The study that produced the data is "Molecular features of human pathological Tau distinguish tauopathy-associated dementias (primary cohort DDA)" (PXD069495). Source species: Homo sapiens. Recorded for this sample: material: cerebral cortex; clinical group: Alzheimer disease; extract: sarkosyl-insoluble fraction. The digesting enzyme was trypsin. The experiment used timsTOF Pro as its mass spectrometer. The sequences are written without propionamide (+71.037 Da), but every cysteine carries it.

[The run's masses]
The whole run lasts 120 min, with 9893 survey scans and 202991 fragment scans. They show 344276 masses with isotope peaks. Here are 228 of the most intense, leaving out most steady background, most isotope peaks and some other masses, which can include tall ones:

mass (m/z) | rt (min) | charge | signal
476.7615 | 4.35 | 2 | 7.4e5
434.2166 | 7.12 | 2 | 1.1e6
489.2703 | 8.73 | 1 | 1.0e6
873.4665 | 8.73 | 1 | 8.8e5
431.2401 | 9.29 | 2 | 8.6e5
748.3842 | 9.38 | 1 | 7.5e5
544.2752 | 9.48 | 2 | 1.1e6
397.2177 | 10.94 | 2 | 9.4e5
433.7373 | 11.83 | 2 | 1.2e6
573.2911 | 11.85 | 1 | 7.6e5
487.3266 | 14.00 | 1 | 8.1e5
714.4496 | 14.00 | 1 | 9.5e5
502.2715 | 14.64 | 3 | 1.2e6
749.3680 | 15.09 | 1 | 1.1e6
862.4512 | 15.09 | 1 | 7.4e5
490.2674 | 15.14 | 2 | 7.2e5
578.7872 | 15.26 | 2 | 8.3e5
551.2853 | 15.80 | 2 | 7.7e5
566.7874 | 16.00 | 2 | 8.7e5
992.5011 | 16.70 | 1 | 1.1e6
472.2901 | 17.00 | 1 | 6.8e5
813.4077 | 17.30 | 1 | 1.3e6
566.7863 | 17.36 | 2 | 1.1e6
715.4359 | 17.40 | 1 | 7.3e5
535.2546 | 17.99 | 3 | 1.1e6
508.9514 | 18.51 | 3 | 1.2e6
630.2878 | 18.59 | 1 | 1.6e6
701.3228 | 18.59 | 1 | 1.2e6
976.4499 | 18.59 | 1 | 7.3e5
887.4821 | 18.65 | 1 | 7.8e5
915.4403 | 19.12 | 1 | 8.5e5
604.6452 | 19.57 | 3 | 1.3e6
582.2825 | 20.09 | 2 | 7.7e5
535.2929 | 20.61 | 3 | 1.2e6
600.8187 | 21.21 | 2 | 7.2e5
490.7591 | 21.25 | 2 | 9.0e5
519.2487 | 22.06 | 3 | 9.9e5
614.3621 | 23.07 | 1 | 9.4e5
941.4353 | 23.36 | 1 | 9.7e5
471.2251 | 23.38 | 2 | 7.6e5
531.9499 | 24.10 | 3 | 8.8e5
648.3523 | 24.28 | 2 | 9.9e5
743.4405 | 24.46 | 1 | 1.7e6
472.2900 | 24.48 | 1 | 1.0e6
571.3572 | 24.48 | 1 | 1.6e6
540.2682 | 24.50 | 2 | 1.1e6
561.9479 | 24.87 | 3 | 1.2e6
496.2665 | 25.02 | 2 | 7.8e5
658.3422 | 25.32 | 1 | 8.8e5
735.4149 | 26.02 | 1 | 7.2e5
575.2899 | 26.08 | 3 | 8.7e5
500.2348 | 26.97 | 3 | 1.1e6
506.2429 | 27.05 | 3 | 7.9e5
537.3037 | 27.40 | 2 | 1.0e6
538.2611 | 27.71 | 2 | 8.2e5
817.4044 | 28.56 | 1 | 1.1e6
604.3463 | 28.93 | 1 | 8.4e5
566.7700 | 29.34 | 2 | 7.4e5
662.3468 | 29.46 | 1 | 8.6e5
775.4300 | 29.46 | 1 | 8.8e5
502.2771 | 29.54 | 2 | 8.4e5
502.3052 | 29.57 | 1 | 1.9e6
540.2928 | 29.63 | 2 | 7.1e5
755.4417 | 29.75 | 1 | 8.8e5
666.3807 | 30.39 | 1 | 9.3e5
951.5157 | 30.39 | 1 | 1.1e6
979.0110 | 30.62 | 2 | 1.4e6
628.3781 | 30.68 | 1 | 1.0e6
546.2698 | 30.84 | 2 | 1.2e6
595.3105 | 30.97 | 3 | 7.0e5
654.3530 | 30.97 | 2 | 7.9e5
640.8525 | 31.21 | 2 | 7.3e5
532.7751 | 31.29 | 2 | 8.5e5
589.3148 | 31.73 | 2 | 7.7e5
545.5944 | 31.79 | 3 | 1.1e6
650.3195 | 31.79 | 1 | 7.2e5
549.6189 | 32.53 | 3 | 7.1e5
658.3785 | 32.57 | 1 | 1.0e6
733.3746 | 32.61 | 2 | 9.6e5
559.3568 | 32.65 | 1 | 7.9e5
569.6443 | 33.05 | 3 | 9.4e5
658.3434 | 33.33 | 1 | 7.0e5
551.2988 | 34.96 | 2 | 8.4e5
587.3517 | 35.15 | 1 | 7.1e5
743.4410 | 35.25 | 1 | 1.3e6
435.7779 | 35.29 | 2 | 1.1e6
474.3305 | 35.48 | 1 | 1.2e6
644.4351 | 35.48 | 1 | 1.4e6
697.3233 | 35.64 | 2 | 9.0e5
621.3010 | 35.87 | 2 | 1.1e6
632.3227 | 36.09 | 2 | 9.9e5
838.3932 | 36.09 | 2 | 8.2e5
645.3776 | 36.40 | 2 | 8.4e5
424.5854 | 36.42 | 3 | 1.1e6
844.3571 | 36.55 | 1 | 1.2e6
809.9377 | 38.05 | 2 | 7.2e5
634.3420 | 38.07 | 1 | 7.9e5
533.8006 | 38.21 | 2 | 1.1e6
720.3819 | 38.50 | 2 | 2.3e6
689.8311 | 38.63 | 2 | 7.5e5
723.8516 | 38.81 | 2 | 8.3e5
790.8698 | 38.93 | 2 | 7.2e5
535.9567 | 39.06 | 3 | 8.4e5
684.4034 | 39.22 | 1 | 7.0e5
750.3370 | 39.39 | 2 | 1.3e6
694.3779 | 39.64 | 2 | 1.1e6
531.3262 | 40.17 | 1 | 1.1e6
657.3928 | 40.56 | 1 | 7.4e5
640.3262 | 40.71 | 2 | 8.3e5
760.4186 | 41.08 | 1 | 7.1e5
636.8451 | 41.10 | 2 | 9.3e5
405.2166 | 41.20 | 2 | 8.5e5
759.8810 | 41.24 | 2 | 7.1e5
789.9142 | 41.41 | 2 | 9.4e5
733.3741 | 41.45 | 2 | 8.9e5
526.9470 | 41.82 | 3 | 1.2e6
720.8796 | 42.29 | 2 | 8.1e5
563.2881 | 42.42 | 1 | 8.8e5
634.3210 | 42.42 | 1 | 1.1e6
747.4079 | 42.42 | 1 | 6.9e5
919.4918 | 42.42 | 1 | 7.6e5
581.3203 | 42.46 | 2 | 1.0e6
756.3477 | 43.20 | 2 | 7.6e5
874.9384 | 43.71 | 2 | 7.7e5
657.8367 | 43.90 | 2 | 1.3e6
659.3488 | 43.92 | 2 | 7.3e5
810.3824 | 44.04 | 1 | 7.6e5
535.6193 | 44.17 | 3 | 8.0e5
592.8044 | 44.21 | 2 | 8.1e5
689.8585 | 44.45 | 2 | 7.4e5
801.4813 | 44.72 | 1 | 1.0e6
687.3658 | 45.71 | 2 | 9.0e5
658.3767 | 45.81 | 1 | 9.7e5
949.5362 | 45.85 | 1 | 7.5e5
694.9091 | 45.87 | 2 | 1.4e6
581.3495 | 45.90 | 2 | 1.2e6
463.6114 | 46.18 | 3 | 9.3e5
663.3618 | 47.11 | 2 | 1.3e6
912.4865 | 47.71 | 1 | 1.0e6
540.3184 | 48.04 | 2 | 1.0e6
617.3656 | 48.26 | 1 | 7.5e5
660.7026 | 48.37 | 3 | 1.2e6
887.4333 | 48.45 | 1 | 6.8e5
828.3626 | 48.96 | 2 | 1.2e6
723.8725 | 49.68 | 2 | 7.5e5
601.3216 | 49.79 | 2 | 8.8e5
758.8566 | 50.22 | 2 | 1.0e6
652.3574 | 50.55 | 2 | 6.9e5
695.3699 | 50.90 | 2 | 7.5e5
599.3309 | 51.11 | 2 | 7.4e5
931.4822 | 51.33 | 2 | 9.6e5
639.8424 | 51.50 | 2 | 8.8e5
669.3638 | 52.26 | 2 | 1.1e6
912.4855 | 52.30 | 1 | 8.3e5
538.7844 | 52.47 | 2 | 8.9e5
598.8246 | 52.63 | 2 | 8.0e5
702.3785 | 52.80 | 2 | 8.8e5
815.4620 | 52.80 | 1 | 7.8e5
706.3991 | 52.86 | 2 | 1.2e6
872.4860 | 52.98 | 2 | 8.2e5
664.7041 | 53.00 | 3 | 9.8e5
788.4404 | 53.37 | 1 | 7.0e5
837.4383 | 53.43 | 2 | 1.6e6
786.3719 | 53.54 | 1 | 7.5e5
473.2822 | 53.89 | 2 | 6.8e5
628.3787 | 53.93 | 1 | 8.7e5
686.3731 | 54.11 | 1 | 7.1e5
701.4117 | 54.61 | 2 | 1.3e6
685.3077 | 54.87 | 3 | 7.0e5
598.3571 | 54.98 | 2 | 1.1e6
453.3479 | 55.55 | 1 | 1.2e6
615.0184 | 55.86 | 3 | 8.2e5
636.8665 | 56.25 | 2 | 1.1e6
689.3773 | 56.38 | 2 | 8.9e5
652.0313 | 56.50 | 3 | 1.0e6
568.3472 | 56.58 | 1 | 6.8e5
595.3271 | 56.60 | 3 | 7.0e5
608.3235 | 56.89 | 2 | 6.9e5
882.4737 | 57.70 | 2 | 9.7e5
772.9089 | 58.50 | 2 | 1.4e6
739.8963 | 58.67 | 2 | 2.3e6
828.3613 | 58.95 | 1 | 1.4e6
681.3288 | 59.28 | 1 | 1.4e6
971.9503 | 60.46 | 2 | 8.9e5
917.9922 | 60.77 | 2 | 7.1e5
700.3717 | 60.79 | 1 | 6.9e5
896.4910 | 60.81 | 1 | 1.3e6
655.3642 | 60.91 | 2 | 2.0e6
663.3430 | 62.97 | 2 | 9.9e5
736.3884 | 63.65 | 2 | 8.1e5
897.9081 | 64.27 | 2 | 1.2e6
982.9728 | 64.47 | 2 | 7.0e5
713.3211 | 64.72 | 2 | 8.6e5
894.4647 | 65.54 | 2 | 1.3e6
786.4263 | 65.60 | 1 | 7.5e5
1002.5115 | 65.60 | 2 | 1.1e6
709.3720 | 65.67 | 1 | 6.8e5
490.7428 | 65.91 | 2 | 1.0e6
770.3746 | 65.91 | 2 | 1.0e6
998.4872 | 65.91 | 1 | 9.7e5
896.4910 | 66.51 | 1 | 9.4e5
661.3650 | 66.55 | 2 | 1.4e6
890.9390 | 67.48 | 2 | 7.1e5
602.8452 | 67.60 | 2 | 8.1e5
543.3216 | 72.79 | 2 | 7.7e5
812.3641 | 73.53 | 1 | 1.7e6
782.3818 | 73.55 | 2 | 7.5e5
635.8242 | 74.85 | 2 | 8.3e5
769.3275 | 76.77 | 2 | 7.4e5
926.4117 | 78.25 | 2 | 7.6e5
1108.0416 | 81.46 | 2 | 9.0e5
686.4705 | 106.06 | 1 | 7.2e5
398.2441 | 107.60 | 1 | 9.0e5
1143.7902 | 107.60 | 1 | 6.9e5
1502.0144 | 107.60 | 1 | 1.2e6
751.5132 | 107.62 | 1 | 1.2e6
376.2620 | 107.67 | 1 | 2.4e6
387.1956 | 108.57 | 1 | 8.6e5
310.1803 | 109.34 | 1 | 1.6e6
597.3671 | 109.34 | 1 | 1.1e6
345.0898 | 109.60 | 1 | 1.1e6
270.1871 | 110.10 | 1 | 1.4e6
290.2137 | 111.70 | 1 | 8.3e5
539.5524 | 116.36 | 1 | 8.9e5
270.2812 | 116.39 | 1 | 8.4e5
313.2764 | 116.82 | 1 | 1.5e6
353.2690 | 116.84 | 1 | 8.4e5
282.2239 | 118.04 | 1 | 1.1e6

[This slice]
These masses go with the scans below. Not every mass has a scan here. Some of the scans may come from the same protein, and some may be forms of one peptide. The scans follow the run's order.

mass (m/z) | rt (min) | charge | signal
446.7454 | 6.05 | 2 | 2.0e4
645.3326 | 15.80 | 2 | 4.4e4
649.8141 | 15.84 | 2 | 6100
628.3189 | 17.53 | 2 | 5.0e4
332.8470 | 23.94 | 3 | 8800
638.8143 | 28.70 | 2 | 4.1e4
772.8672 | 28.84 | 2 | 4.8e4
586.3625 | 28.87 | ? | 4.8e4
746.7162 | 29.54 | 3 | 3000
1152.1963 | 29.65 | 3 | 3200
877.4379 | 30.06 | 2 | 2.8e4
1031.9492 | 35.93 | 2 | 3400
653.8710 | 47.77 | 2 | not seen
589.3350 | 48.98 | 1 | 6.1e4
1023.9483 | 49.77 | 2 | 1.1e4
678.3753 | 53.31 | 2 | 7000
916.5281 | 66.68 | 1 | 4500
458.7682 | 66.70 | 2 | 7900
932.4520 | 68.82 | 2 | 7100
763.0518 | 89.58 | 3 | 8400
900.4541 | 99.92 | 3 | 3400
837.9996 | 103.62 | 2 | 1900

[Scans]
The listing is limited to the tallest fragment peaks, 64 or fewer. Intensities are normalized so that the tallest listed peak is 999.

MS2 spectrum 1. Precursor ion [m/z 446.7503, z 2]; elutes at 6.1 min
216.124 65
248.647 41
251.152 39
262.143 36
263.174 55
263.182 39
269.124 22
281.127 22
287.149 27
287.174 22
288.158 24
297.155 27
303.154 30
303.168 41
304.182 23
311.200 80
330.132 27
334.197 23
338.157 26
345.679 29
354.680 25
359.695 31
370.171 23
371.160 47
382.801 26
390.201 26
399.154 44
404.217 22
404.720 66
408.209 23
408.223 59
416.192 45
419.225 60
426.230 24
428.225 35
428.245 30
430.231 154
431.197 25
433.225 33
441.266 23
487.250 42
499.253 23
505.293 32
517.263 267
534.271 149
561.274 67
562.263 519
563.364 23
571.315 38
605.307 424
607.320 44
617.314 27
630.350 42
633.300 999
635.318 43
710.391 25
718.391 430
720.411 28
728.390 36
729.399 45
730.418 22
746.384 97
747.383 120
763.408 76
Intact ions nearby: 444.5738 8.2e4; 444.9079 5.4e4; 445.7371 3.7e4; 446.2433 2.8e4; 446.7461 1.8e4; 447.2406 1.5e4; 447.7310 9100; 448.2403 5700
Best candidate: FREEAIK
ID confidence: 75%
Marked peaks:
b2	304.182
b3	433.225
b4	562.263
b5	633.300
b6	746.384
y5-H2O	571.315
y6-NH3	728.390
b2-NH3	287.149
b3-NH3	416.192
a4	534.271
a5	605.307
a6	718.391
int EEA	330.132

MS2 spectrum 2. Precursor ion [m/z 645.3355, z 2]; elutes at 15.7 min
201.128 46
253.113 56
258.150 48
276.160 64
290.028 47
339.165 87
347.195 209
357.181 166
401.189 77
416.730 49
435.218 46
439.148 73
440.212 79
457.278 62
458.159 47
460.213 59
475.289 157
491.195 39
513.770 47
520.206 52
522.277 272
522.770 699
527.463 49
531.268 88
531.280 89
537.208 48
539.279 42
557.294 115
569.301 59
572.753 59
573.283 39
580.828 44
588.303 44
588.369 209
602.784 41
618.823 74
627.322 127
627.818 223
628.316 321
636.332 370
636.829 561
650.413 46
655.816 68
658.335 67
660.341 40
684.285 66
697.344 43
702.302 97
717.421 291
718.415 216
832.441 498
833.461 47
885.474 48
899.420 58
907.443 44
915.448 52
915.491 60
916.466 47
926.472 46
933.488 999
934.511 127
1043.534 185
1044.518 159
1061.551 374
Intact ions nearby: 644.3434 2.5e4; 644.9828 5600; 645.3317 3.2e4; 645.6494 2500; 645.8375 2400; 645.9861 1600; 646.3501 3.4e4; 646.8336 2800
Best candidate: EVQTN[+0.9840]ELKAEK
ID confidence: 98%
Marked peaks:
y2	276.160
y3	347.195
y4	475.289
y5	588.369
y6	717.421
y7	832.441
y7 2+	416.730
y8	933.488
y9	1061.551
y9 2+	531.280
b3	357.181
b6	702.302
y2-H2O	258.150
y4-H2O	457.278
y8-H2O	915.491
y8-NH3	916.466
y9-H2O	1043.534
y9-NH3	1044.518
y9-H2O 2+	522.277
y9-NH3 2+	522.770
b3-H2O	339.165
b4-H2O	440.212
b6-H2O	684.285
a2	201.128
p-H2O 2+	636.332
p-NH3 2+	636.829

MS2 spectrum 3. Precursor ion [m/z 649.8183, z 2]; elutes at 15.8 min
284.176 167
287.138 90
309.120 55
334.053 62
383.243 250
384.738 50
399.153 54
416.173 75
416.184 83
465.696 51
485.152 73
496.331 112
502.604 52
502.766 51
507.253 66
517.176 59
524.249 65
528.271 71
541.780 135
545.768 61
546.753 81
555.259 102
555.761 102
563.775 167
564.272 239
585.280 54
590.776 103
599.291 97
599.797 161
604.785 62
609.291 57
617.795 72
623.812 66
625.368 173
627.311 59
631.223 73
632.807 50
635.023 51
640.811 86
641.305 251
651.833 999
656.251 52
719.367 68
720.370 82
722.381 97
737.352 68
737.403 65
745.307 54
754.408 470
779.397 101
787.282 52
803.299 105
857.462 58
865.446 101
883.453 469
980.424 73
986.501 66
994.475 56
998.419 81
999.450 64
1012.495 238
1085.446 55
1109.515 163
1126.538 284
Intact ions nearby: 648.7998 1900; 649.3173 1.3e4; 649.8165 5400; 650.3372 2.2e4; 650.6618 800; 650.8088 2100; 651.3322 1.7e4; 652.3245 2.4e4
Best candidate: TANEEEEIVHK
ID confidence: 99%
Marked peaks:
y2	284.176
y3	383.243
y4	496.331
y5	625.368
y6	754.408
y7	883.453
y8	1012.495
y9	1126.538
y9 2+	563.775
y10 2+	599.291
b3	287.138
b4	416.173
b7	803.299
y7-H2O	865.446
y8-H2O	994.475
y9-NH3	1109.515
y9-NH3 2+	555.259
y10-NH3 2+	590.776
b4-NH3	399.153
b6-H2O	656.251
b9-NH3	998.419
p-H2O 2+	640.811
p-NH3 2+	641.305
int EEEE	517.176
y9-NH3 2+ isotope	555.761

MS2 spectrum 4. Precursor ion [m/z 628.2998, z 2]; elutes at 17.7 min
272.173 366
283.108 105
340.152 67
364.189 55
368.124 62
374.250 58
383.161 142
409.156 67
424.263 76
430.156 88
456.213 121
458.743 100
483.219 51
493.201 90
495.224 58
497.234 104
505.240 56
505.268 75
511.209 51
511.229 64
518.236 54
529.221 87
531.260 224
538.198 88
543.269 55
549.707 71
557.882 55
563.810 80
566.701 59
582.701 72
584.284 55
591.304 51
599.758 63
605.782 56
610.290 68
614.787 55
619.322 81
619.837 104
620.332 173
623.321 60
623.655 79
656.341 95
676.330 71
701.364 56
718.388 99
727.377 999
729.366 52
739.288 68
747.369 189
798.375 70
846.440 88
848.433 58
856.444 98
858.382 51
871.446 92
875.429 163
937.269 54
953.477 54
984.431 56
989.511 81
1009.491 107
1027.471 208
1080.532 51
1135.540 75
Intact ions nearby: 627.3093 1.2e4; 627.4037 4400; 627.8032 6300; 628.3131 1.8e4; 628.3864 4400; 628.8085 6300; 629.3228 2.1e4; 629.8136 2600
Best candidate: EVN[+0.9840]GQPVGSDPR
ID confidence: 30%
Marked peaks:
y2	272.173
y5	531.260
y7	727.377
y7 2+	364.189
y10	1027.471
b5	529.221
b10	984.431
y4-H2O	456.213
y10-H2O 2+	505.240
b4-H2O	383.161
b5-H2O	511.209

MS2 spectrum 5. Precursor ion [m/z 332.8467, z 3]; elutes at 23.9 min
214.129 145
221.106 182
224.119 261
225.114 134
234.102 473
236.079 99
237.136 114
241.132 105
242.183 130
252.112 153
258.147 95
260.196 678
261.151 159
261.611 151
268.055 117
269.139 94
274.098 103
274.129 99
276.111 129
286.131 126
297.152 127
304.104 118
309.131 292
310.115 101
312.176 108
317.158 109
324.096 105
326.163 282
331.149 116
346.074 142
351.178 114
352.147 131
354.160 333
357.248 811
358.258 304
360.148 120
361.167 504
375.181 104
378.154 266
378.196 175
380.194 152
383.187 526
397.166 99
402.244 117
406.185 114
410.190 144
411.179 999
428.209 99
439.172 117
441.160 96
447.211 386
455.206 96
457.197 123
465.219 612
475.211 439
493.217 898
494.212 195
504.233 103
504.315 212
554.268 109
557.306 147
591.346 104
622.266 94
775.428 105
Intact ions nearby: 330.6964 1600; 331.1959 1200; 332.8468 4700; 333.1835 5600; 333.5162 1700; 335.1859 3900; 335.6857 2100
Best candidate: GGHGPSFPLK
ID confidence: 99%
Marked peaks:
y2	260.196
y3	357.248
y4	504.315
y5	591.346
b3	252.112
b4	309.131
b5	406.185
b6	493.217
b3-H2O	234.102
b6-H2O	475.211
b7-H2O	622.266
a6	465.219

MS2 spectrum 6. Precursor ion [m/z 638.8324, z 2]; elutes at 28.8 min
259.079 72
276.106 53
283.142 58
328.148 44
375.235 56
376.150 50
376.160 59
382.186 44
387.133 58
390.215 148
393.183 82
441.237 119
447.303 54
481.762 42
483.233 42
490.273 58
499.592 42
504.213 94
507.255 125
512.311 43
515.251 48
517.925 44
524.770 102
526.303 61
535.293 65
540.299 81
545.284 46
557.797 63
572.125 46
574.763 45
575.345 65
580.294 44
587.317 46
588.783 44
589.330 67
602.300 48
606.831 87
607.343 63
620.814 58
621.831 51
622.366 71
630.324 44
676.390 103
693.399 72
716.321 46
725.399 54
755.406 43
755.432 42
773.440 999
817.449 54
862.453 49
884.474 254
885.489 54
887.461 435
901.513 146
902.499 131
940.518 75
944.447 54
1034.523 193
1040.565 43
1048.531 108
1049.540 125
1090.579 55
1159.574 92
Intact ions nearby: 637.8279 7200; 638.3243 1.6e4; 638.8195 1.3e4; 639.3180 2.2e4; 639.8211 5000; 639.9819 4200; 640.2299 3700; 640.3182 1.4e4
Best candidate: VEM[+15.9949]QPTELVSK
ID confidence: 99%
Marked peaks:
y5	575.345
y6	676.390
y7	773.440
y8	901.513
y9	1048.531
y9 2+	524.770
b3	376.150
b4	504.213
b8	944.447
y7-H2O	755.432
y8-NH3	884.474
y10-H2O	1159.574
y10-H2O 2+	580.294
p-CH4SO 2+	606.831
p-NH3 2+	630.324
int PTE	328.148
int PTEL	441.237
int PTELV	540.299
y9 isotope	1049.540

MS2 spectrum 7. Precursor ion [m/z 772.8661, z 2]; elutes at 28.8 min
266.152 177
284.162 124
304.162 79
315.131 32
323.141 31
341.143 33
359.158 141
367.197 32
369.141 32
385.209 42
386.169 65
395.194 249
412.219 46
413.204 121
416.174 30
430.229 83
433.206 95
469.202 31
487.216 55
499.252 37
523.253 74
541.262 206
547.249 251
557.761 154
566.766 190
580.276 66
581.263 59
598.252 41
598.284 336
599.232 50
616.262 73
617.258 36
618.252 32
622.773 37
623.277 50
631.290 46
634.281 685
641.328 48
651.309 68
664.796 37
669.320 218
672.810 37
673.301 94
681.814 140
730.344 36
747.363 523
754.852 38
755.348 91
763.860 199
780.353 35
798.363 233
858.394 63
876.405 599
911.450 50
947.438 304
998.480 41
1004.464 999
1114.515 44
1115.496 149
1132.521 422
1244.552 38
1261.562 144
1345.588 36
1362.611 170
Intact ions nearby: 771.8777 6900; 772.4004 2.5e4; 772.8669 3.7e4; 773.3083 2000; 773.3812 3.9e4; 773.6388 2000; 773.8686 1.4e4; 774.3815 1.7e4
Best candidate: DPSLGAGAEASKESEP
ID confidence: 70%
Marked peaks:
y7	747.363
y8	876.405
y9	947.438
y10	1004.464
y12	1132.521
y12 2+	566.766
b4	413.204
b6	541.262
b7	598.284
b8	669.320
b9	798.363
y7-NH3	730.344
y8-H2O	858.394
y12-H2O	1114.515
y12-NH3	1115.496
y12-H2O 2+	557.761
b4-H2O	395.194
b6-H2O	523.253
b7-H2O	580.276
b8-H2O	651.309
b9-H2O	780.353
a4	385.209
a8	641.328
p-H2O 2+	763.860
int AEAS	359.158

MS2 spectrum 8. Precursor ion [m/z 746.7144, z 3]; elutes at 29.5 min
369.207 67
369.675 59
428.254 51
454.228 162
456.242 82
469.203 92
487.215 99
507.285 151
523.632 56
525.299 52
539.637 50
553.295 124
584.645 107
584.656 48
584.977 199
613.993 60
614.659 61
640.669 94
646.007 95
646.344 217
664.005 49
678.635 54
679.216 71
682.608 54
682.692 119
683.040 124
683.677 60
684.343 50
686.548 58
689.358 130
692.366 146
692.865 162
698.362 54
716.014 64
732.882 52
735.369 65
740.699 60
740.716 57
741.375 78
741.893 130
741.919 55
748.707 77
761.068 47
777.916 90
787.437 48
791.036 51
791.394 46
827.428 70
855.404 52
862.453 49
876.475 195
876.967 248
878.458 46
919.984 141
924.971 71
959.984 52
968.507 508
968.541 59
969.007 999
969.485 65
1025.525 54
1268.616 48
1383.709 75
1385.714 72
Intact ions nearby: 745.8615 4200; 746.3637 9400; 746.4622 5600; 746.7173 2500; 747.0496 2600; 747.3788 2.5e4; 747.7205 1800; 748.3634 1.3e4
Best candidate: SSQPSPTAVPASDSPPTKQEVK
ID confidence: 90%
Marked peaks:
y9 2+	507.285
y13	1383.709
y13 2+	692.366
y14 2+	741.893
y17 2+	876.475
y18 2+	919.984
y19 2+	968.507
y19 3+	646.007
b5	487.215
y14-H2O 2+	732.882
y19-NH3 2+	959.984
b5-H2O	469.203
p-H2O 3+	740.716
int PSPTA	454.228
int PSPTAV	553.295
y19 3+ isotope	646.344
y13 2+ isotope	692.865
y19 2+ isotope	969.007

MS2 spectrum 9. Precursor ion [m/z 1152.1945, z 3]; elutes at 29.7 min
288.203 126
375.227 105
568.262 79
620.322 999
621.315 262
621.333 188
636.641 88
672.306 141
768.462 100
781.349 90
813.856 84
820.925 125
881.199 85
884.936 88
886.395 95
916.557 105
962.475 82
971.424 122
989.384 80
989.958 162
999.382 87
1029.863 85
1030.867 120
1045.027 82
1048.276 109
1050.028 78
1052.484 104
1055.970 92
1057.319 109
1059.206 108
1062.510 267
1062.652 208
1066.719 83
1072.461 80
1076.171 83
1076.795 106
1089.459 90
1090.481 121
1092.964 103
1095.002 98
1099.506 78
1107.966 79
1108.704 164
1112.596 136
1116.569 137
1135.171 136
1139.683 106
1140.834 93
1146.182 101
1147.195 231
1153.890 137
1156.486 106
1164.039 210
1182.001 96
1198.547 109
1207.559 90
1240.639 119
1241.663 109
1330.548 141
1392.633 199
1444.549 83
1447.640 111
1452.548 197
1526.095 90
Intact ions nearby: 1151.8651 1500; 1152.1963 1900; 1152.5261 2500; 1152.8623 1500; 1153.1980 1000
Best candidate: EVAENQQNQSSDPEEEKGSQ[+0.9840]PPPAAESQSSLR
ID confidence: 20%
Alternative assignments: EVAENQQNQSSDPEEEKGSQPPPAAESQSSLR with an M+1 precursor (confidence 10%); EVAENQQN[+0.9840]QSSDPEEEKGSQPPPAAESQSSLR (confidence 10%); EVAENQQNQSSDPEEEKGSQPPPAAESQ[+0.9840]SSLR (confidence 5%)
Marked peaks (best match):
y2	288.203
y12 2+	620.322
y16 2+	820.925
y22 2+	1164.039
y23 2+	1207.559
y26 2+	1392.633
b12	1330.548
y23-H2O 2+	1198.547
y27-H2O 2+	1447.640
b7-H2O	781.349
p-H2O 3+	1146.182

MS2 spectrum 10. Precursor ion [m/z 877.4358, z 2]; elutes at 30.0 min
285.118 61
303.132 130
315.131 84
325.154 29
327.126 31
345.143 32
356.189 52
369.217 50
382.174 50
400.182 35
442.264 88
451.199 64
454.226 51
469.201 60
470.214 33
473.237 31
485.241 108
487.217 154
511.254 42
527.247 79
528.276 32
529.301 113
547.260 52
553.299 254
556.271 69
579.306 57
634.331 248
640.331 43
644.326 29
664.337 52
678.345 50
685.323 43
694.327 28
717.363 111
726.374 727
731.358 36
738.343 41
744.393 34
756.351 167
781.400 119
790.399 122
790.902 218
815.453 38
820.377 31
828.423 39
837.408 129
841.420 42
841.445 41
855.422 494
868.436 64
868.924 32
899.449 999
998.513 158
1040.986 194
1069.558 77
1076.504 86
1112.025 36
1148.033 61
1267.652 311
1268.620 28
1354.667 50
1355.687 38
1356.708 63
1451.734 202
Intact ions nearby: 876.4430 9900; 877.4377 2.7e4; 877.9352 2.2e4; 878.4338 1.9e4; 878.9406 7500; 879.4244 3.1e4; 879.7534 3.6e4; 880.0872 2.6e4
Relative to scan 8, this peptide measures about 484.26 Da lighter. Shared peaks include scan 8's b5. Shifted by that mass, divided by the ion's charge: that scan's y13 to 899.449 (y9 here), y17 2+ to 634.331 (y13 2+ here), y19 2+ to 726.374 (y15 2+ here).
Best candidate: SSQPSPTAVPASDSPPTK
ID confidence: 99%
Marked peaks:
y4	442.264
y5	529.301
y6	644.326
y7	731.358
y9	899.449
y10	998.513
y11	1069.558
y13	1267.652
y13 2+	634.331
y14	1354.667
y15	1451.734
y15 2+	726.374
y16 2+	790.399
b3	303.132
b4	400.182
b5	487.217
b7	685.323
b8	756.351
b9	855.422
y15-H2O 2+	717.363
y16-H2O 2+	781.400
b3-H2O	285.118
b4-H2O	382.174
b5-H2O	469.201
b8-H2O	738.343
b9-H2O	837.408
p-H2O 2+	868.436
p-NH3 2+	868.924
int PSPTAV	553.299
y16 2+ isotope	790.902

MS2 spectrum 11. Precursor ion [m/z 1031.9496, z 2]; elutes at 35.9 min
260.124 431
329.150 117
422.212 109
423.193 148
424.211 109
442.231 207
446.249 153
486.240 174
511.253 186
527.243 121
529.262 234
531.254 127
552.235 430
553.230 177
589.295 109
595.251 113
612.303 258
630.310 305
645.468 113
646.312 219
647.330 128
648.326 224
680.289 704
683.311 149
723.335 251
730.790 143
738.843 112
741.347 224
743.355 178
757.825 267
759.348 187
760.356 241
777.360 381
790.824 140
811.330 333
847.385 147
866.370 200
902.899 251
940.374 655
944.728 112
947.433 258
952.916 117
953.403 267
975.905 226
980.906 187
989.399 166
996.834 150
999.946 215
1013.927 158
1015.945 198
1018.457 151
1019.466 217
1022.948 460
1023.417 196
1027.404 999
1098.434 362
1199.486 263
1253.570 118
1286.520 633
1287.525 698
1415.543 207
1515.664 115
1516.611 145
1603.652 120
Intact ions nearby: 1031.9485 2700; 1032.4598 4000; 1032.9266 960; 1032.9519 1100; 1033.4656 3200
Best candidate: SATLSSTESTASEMQEEM[+15.9949]K
ID confidence: 99%
Marked peaks:
y3	423.193
y4	552.235
y5	680.289
y6	811.330
y7	940.374
y8	1027.404
y9	1098.434
y10	1199.486
y11	1286.520
y12	1415.543
y13	1516.611
y14	1603.652
y17 2+	952.916
b3	260.124
b7	648.326
b8	777.360
b5-H2O	442.231
b6-H2O	529.262
b7-H2O	630.310
b8-H2O	759.348
b10-H2O	947.433
b11-H2O	1018.457
p-CH4SO 2+	999.946
p-H2O 2+	1022.948
p-NH3 2+	1023.417
y11 isotope	1287.525

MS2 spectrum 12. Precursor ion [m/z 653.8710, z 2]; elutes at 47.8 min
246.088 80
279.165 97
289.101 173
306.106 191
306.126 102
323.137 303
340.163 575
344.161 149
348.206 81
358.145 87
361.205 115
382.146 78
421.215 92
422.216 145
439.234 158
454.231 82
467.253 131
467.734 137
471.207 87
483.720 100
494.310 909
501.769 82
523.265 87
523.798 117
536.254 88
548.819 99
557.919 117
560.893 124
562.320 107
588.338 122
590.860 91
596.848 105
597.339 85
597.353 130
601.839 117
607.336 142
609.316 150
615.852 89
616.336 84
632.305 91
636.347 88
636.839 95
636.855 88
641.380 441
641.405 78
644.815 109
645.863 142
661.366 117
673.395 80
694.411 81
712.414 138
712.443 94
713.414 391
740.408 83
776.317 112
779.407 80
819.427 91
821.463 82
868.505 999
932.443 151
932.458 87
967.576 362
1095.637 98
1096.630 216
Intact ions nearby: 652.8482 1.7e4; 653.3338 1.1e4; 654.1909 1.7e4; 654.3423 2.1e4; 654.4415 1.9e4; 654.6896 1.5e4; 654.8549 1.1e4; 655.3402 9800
Best candidate: NPQVGVAFPHIK
ID confidence: 99%
Marked peaks:
y4	494.310
y5	641.380
y6	712.414
y8	868.505
y9	967.576
y10	1095.637
y11 2+	596.848
b3	340.163
b4	439.234
y11-NH3 2+	588.338
b3-NH3	323.137
int PHI	348.206
y11 2+ isotope	597.353

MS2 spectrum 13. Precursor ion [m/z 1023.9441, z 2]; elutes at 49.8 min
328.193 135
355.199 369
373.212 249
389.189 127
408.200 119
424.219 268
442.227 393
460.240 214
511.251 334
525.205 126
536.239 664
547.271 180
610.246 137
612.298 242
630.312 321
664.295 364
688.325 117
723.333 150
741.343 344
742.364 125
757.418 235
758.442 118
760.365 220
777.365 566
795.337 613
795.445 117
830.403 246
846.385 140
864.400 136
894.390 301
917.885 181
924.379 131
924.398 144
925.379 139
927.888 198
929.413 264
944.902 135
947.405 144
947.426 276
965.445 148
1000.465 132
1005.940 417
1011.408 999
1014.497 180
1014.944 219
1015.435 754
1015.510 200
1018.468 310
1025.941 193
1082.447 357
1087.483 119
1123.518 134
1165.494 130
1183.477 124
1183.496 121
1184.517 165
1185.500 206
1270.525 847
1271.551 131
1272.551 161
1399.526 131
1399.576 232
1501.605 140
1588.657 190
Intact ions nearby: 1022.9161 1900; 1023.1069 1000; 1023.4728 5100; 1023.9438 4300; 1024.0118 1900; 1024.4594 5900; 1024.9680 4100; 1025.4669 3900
Relative to scan 11, the neutral mass is about 16.01 Da lighter. The peaks in common include that scan's b8. Shifted by that mass: that scan's y6 to 795.337, y7 to 924.379, y8 to 1011.408, y9 to 1082.447, y10 to 1183.496.
Best candidate: SATLSSTESTASEMQEEMK
ID confidence: 99%
Marked peaks:
y4	536.239
y5	664.295
y6	795.337
y7	924.379
y8	1011.408
y9	1082.447
y10	1183.496
y11	1270.525
y12	1399.576
y16 2+	894.390
y17 2+	944.902
b4	373.212
b5	460.240
b6	547.271
b8	777.365
b9	864.400
b10	965.445
b12	1123.518
y3-H2O	389.189
y10-H2O	1165.494
b4-H2O	355.199
b5-H2O	442.227
b7-H2O	630.312
b9-H2O	846.385
b10-H2O	947.426
b11-H2O	1018.468
p-H2O 2+	1014.944
p-NH3 2+	1015.435
y7 isotope	925.379

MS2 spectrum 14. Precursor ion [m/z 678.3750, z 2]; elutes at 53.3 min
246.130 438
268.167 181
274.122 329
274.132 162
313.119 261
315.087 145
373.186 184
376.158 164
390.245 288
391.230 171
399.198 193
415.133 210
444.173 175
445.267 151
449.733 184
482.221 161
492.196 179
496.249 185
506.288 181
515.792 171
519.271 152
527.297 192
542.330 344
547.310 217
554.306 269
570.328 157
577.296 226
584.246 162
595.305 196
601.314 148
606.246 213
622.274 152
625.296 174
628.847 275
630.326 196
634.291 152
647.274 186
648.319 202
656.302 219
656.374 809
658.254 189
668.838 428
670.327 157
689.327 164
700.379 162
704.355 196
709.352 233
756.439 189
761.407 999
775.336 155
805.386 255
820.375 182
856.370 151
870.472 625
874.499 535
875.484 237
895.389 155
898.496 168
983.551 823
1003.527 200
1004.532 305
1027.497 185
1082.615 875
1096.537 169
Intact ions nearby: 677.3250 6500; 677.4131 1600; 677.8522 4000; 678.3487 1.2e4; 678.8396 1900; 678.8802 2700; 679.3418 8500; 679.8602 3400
Best candidate: VCVLDVNPQAVK
ID confidence: 99%
Marked peaks:
y5	542.330
y6	656.374
y8	870.472
y9	983.551
y10	1082.615
y11 2+	628.847
b2	274.122
b3	373.186
b6	700.379
a2	246.130

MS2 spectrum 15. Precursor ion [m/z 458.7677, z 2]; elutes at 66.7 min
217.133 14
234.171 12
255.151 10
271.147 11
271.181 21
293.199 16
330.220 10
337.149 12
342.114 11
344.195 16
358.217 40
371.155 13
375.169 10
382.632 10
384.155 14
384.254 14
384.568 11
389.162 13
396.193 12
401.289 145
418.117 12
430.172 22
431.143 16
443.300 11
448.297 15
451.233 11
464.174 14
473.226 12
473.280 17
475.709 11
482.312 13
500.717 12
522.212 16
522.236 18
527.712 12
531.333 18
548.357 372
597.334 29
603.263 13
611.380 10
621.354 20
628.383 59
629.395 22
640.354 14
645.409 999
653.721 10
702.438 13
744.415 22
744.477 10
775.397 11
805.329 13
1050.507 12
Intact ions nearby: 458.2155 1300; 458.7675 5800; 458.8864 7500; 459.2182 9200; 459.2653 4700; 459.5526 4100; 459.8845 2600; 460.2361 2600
Best candidate: DGVPFILR
ID confidence: 98%
Marked peaks:
y3	401.289
y4	548.357
y5	645.409
y6	744.477
y2-NH3	271.181
y3-NH3	384.254
y4-NH3	531.333
y5-NH3	628.383
int VPF	344.195

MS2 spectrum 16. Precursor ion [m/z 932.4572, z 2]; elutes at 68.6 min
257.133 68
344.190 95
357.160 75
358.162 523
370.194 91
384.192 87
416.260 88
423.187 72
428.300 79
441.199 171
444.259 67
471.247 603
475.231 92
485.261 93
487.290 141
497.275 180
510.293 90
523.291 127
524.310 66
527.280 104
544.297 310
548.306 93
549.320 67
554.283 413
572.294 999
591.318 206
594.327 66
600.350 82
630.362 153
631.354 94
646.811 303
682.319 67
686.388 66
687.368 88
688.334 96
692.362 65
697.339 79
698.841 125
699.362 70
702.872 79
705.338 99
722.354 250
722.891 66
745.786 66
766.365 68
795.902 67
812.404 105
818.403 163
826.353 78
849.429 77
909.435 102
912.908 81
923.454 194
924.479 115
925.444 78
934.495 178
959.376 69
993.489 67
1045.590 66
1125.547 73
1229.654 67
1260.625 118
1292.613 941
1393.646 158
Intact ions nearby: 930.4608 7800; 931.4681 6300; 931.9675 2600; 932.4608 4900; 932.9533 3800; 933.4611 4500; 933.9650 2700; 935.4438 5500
Best candidate: DLELTPN[+0.9840]SGTLCGSLSGK
ID confidence: 85%
Marked peaks:
y6	548.306
y7	722.354
y13	1292.613
y13 2+	646.811
y14 2+	697.339
y16 2+	818.403
b3	358.162
b4	471.247
b5	572.294
y14-H2O 2+	688.334
b5-H2O	554.283
b7-H2O	766.365
b11-NH3	1125.547
a5	544.297
p-H2O 2+	923.454

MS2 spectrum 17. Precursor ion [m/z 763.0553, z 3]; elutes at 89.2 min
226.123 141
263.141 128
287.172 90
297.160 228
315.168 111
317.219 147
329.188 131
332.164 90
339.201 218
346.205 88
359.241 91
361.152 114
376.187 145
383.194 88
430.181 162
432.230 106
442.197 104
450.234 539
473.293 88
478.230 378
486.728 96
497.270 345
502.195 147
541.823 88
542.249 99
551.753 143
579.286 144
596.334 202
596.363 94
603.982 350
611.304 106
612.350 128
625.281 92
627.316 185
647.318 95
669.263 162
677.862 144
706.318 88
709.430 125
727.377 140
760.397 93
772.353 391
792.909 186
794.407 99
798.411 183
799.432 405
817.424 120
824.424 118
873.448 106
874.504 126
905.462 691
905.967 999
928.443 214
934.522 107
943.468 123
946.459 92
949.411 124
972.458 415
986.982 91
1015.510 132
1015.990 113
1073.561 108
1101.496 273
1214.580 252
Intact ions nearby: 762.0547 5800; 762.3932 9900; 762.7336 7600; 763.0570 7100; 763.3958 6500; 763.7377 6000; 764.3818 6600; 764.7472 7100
Best candidate: TGVGYPQLSAVIECADSAHGLK
ID confidence: 99%
Marked peaks:
y3	317.219
y6	612.350
y7	727.377
y8	798.411
y9	972.458
y9 2+	486.728
y10	1101.496
y11	1214.580
y15 2+	792.909
y17 2+	905.462
y18 2+	986.982
y19 2+	1015.510
b4	315.168
b5	478.230
b11	1073.561
y10-H2O 2+	542.249
b4-H2O	297.160
a4	287.172
a5	450.234
int PQL	339.201
int PQLSA	497.270
y17 2+ isotope	905.967

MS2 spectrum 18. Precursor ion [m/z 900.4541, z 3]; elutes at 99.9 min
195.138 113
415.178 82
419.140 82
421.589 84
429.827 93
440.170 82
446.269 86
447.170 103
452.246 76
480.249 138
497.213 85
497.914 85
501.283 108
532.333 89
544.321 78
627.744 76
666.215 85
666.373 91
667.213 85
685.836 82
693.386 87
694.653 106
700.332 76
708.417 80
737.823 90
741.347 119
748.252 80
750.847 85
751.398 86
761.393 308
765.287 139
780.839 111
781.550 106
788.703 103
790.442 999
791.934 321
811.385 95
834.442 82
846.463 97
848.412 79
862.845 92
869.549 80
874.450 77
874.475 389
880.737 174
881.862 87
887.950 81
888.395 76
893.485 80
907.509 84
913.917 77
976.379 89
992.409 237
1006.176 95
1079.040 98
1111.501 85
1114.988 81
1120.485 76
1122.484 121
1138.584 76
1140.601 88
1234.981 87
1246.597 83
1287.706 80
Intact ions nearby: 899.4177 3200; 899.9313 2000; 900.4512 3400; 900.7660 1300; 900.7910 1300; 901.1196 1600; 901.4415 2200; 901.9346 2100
Best candidate: DDCFNVNIQPPVGELLLPVAMSEK
ID confidence: 90%
Marked peaks:
y7	761.393
y8	874.475
y13 2+	693.386
y15 2+	790.442
b5	666.215
b6	765.287
b8	992.409
b9	1120.485
b6-NH3	748.252
int PPVGE	480.249

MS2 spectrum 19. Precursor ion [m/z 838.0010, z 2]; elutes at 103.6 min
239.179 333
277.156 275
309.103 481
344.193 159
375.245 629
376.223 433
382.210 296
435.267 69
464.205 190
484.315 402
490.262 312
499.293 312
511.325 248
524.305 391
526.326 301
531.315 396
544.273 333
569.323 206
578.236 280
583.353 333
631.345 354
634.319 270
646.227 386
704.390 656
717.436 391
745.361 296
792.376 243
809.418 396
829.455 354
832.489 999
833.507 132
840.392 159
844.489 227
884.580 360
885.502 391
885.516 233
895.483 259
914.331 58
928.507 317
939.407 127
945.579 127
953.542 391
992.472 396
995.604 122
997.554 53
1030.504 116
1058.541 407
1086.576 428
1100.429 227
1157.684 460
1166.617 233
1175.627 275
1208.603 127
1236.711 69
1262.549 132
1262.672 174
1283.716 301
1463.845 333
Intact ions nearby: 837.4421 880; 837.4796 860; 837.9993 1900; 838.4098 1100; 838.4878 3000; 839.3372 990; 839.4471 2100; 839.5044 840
Best candidate: not identified

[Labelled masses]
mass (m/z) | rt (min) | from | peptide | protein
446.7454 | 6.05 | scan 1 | FREEAIK (uncertain) | XRCC5, if the peptide is right
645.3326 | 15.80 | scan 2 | EVQTN[+0.9840]ELKAEK | EPB41L2
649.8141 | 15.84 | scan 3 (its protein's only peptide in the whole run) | TANEEEEIVHK | SMYD5 (rests on one peptide)
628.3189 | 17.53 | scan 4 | EVN[+0.9840]GQPVGSDPR (only a guess) | MPP2, if the peptide is right
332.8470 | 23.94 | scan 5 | GGHGPSFPLK | XRCC5
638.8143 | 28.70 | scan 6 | VEM[+15.9949]QPTELVSK | EPB41L2
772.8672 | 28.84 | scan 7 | DPSLGAGAEASKESEP (uncertain) | -
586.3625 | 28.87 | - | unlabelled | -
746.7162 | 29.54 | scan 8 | SSQPSPTAVPASDSPPTKQEVK | MAP7D1
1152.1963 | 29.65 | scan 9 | EVAENQQNQSSDPEEEKGSQ[+0.9840]PPPAAESQSSLR (only a guess) | EPB41L2, if the peptide is right
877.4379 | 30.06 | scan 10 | SSQPSPTAVPASDSPPTK | MAP7D1
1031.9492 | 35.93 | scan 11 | SATLSSTESTASEMQEEM[+15.9949]K | AKAP12
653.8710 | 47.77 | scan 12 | NPQVGVAFPHIK | XRCC5
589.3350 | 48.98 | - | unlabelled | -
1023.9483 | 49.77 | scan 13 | SATLSSTESTASEMQEEMK | AKAP12
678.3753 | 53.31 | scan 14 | VCVLDVNPQAVK | MPP2
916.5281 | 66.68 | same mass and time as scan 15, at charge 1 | DGVPFILR | G6PD
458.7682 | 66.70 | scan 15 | DGVPFILR | G6PD
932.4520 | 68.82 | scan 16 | DLELTPN[+0.9840]SGTLCGSLSGK | MPP2
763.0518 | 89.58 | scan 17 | TGVGYPQLSAVIECADSAHGLK | GMPR
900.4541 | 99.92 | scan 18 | DDCFNVNIQPPVGELLLPVAMSEK | AP3B1
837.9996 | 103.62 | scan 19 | unlabelled | -

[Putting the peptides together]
- Scans 2 and 6: 2 peptides of Band 4.1-like protein 2 (EPB41L2, O43491). These scans cover residues 161-171 and 196-206 of its 1005 residues. Scan 9 may belong here too.
- Scans 5 and 12: 2 peptides of X-ray repair cross-complementing protein 5 (XRCC5, P13010). These scans cover residues 186-195 and 402-413 of its 732 residues. Scan 1 may belong here too.
- Scans 8 and 10: 2 peptides of MAP7 domain-containing protein 1 (MAP7D1, Q3KQU3). These scans cover residues 112-133 of its 841 residues.
- Scans 14 and 16: 2 peptides of MAGUK p55 subfamily member 2 (MPP2, Q14168). These scans cover residues 323-340 and 467-478 of its 576 residues. Scan 4 may belong here too.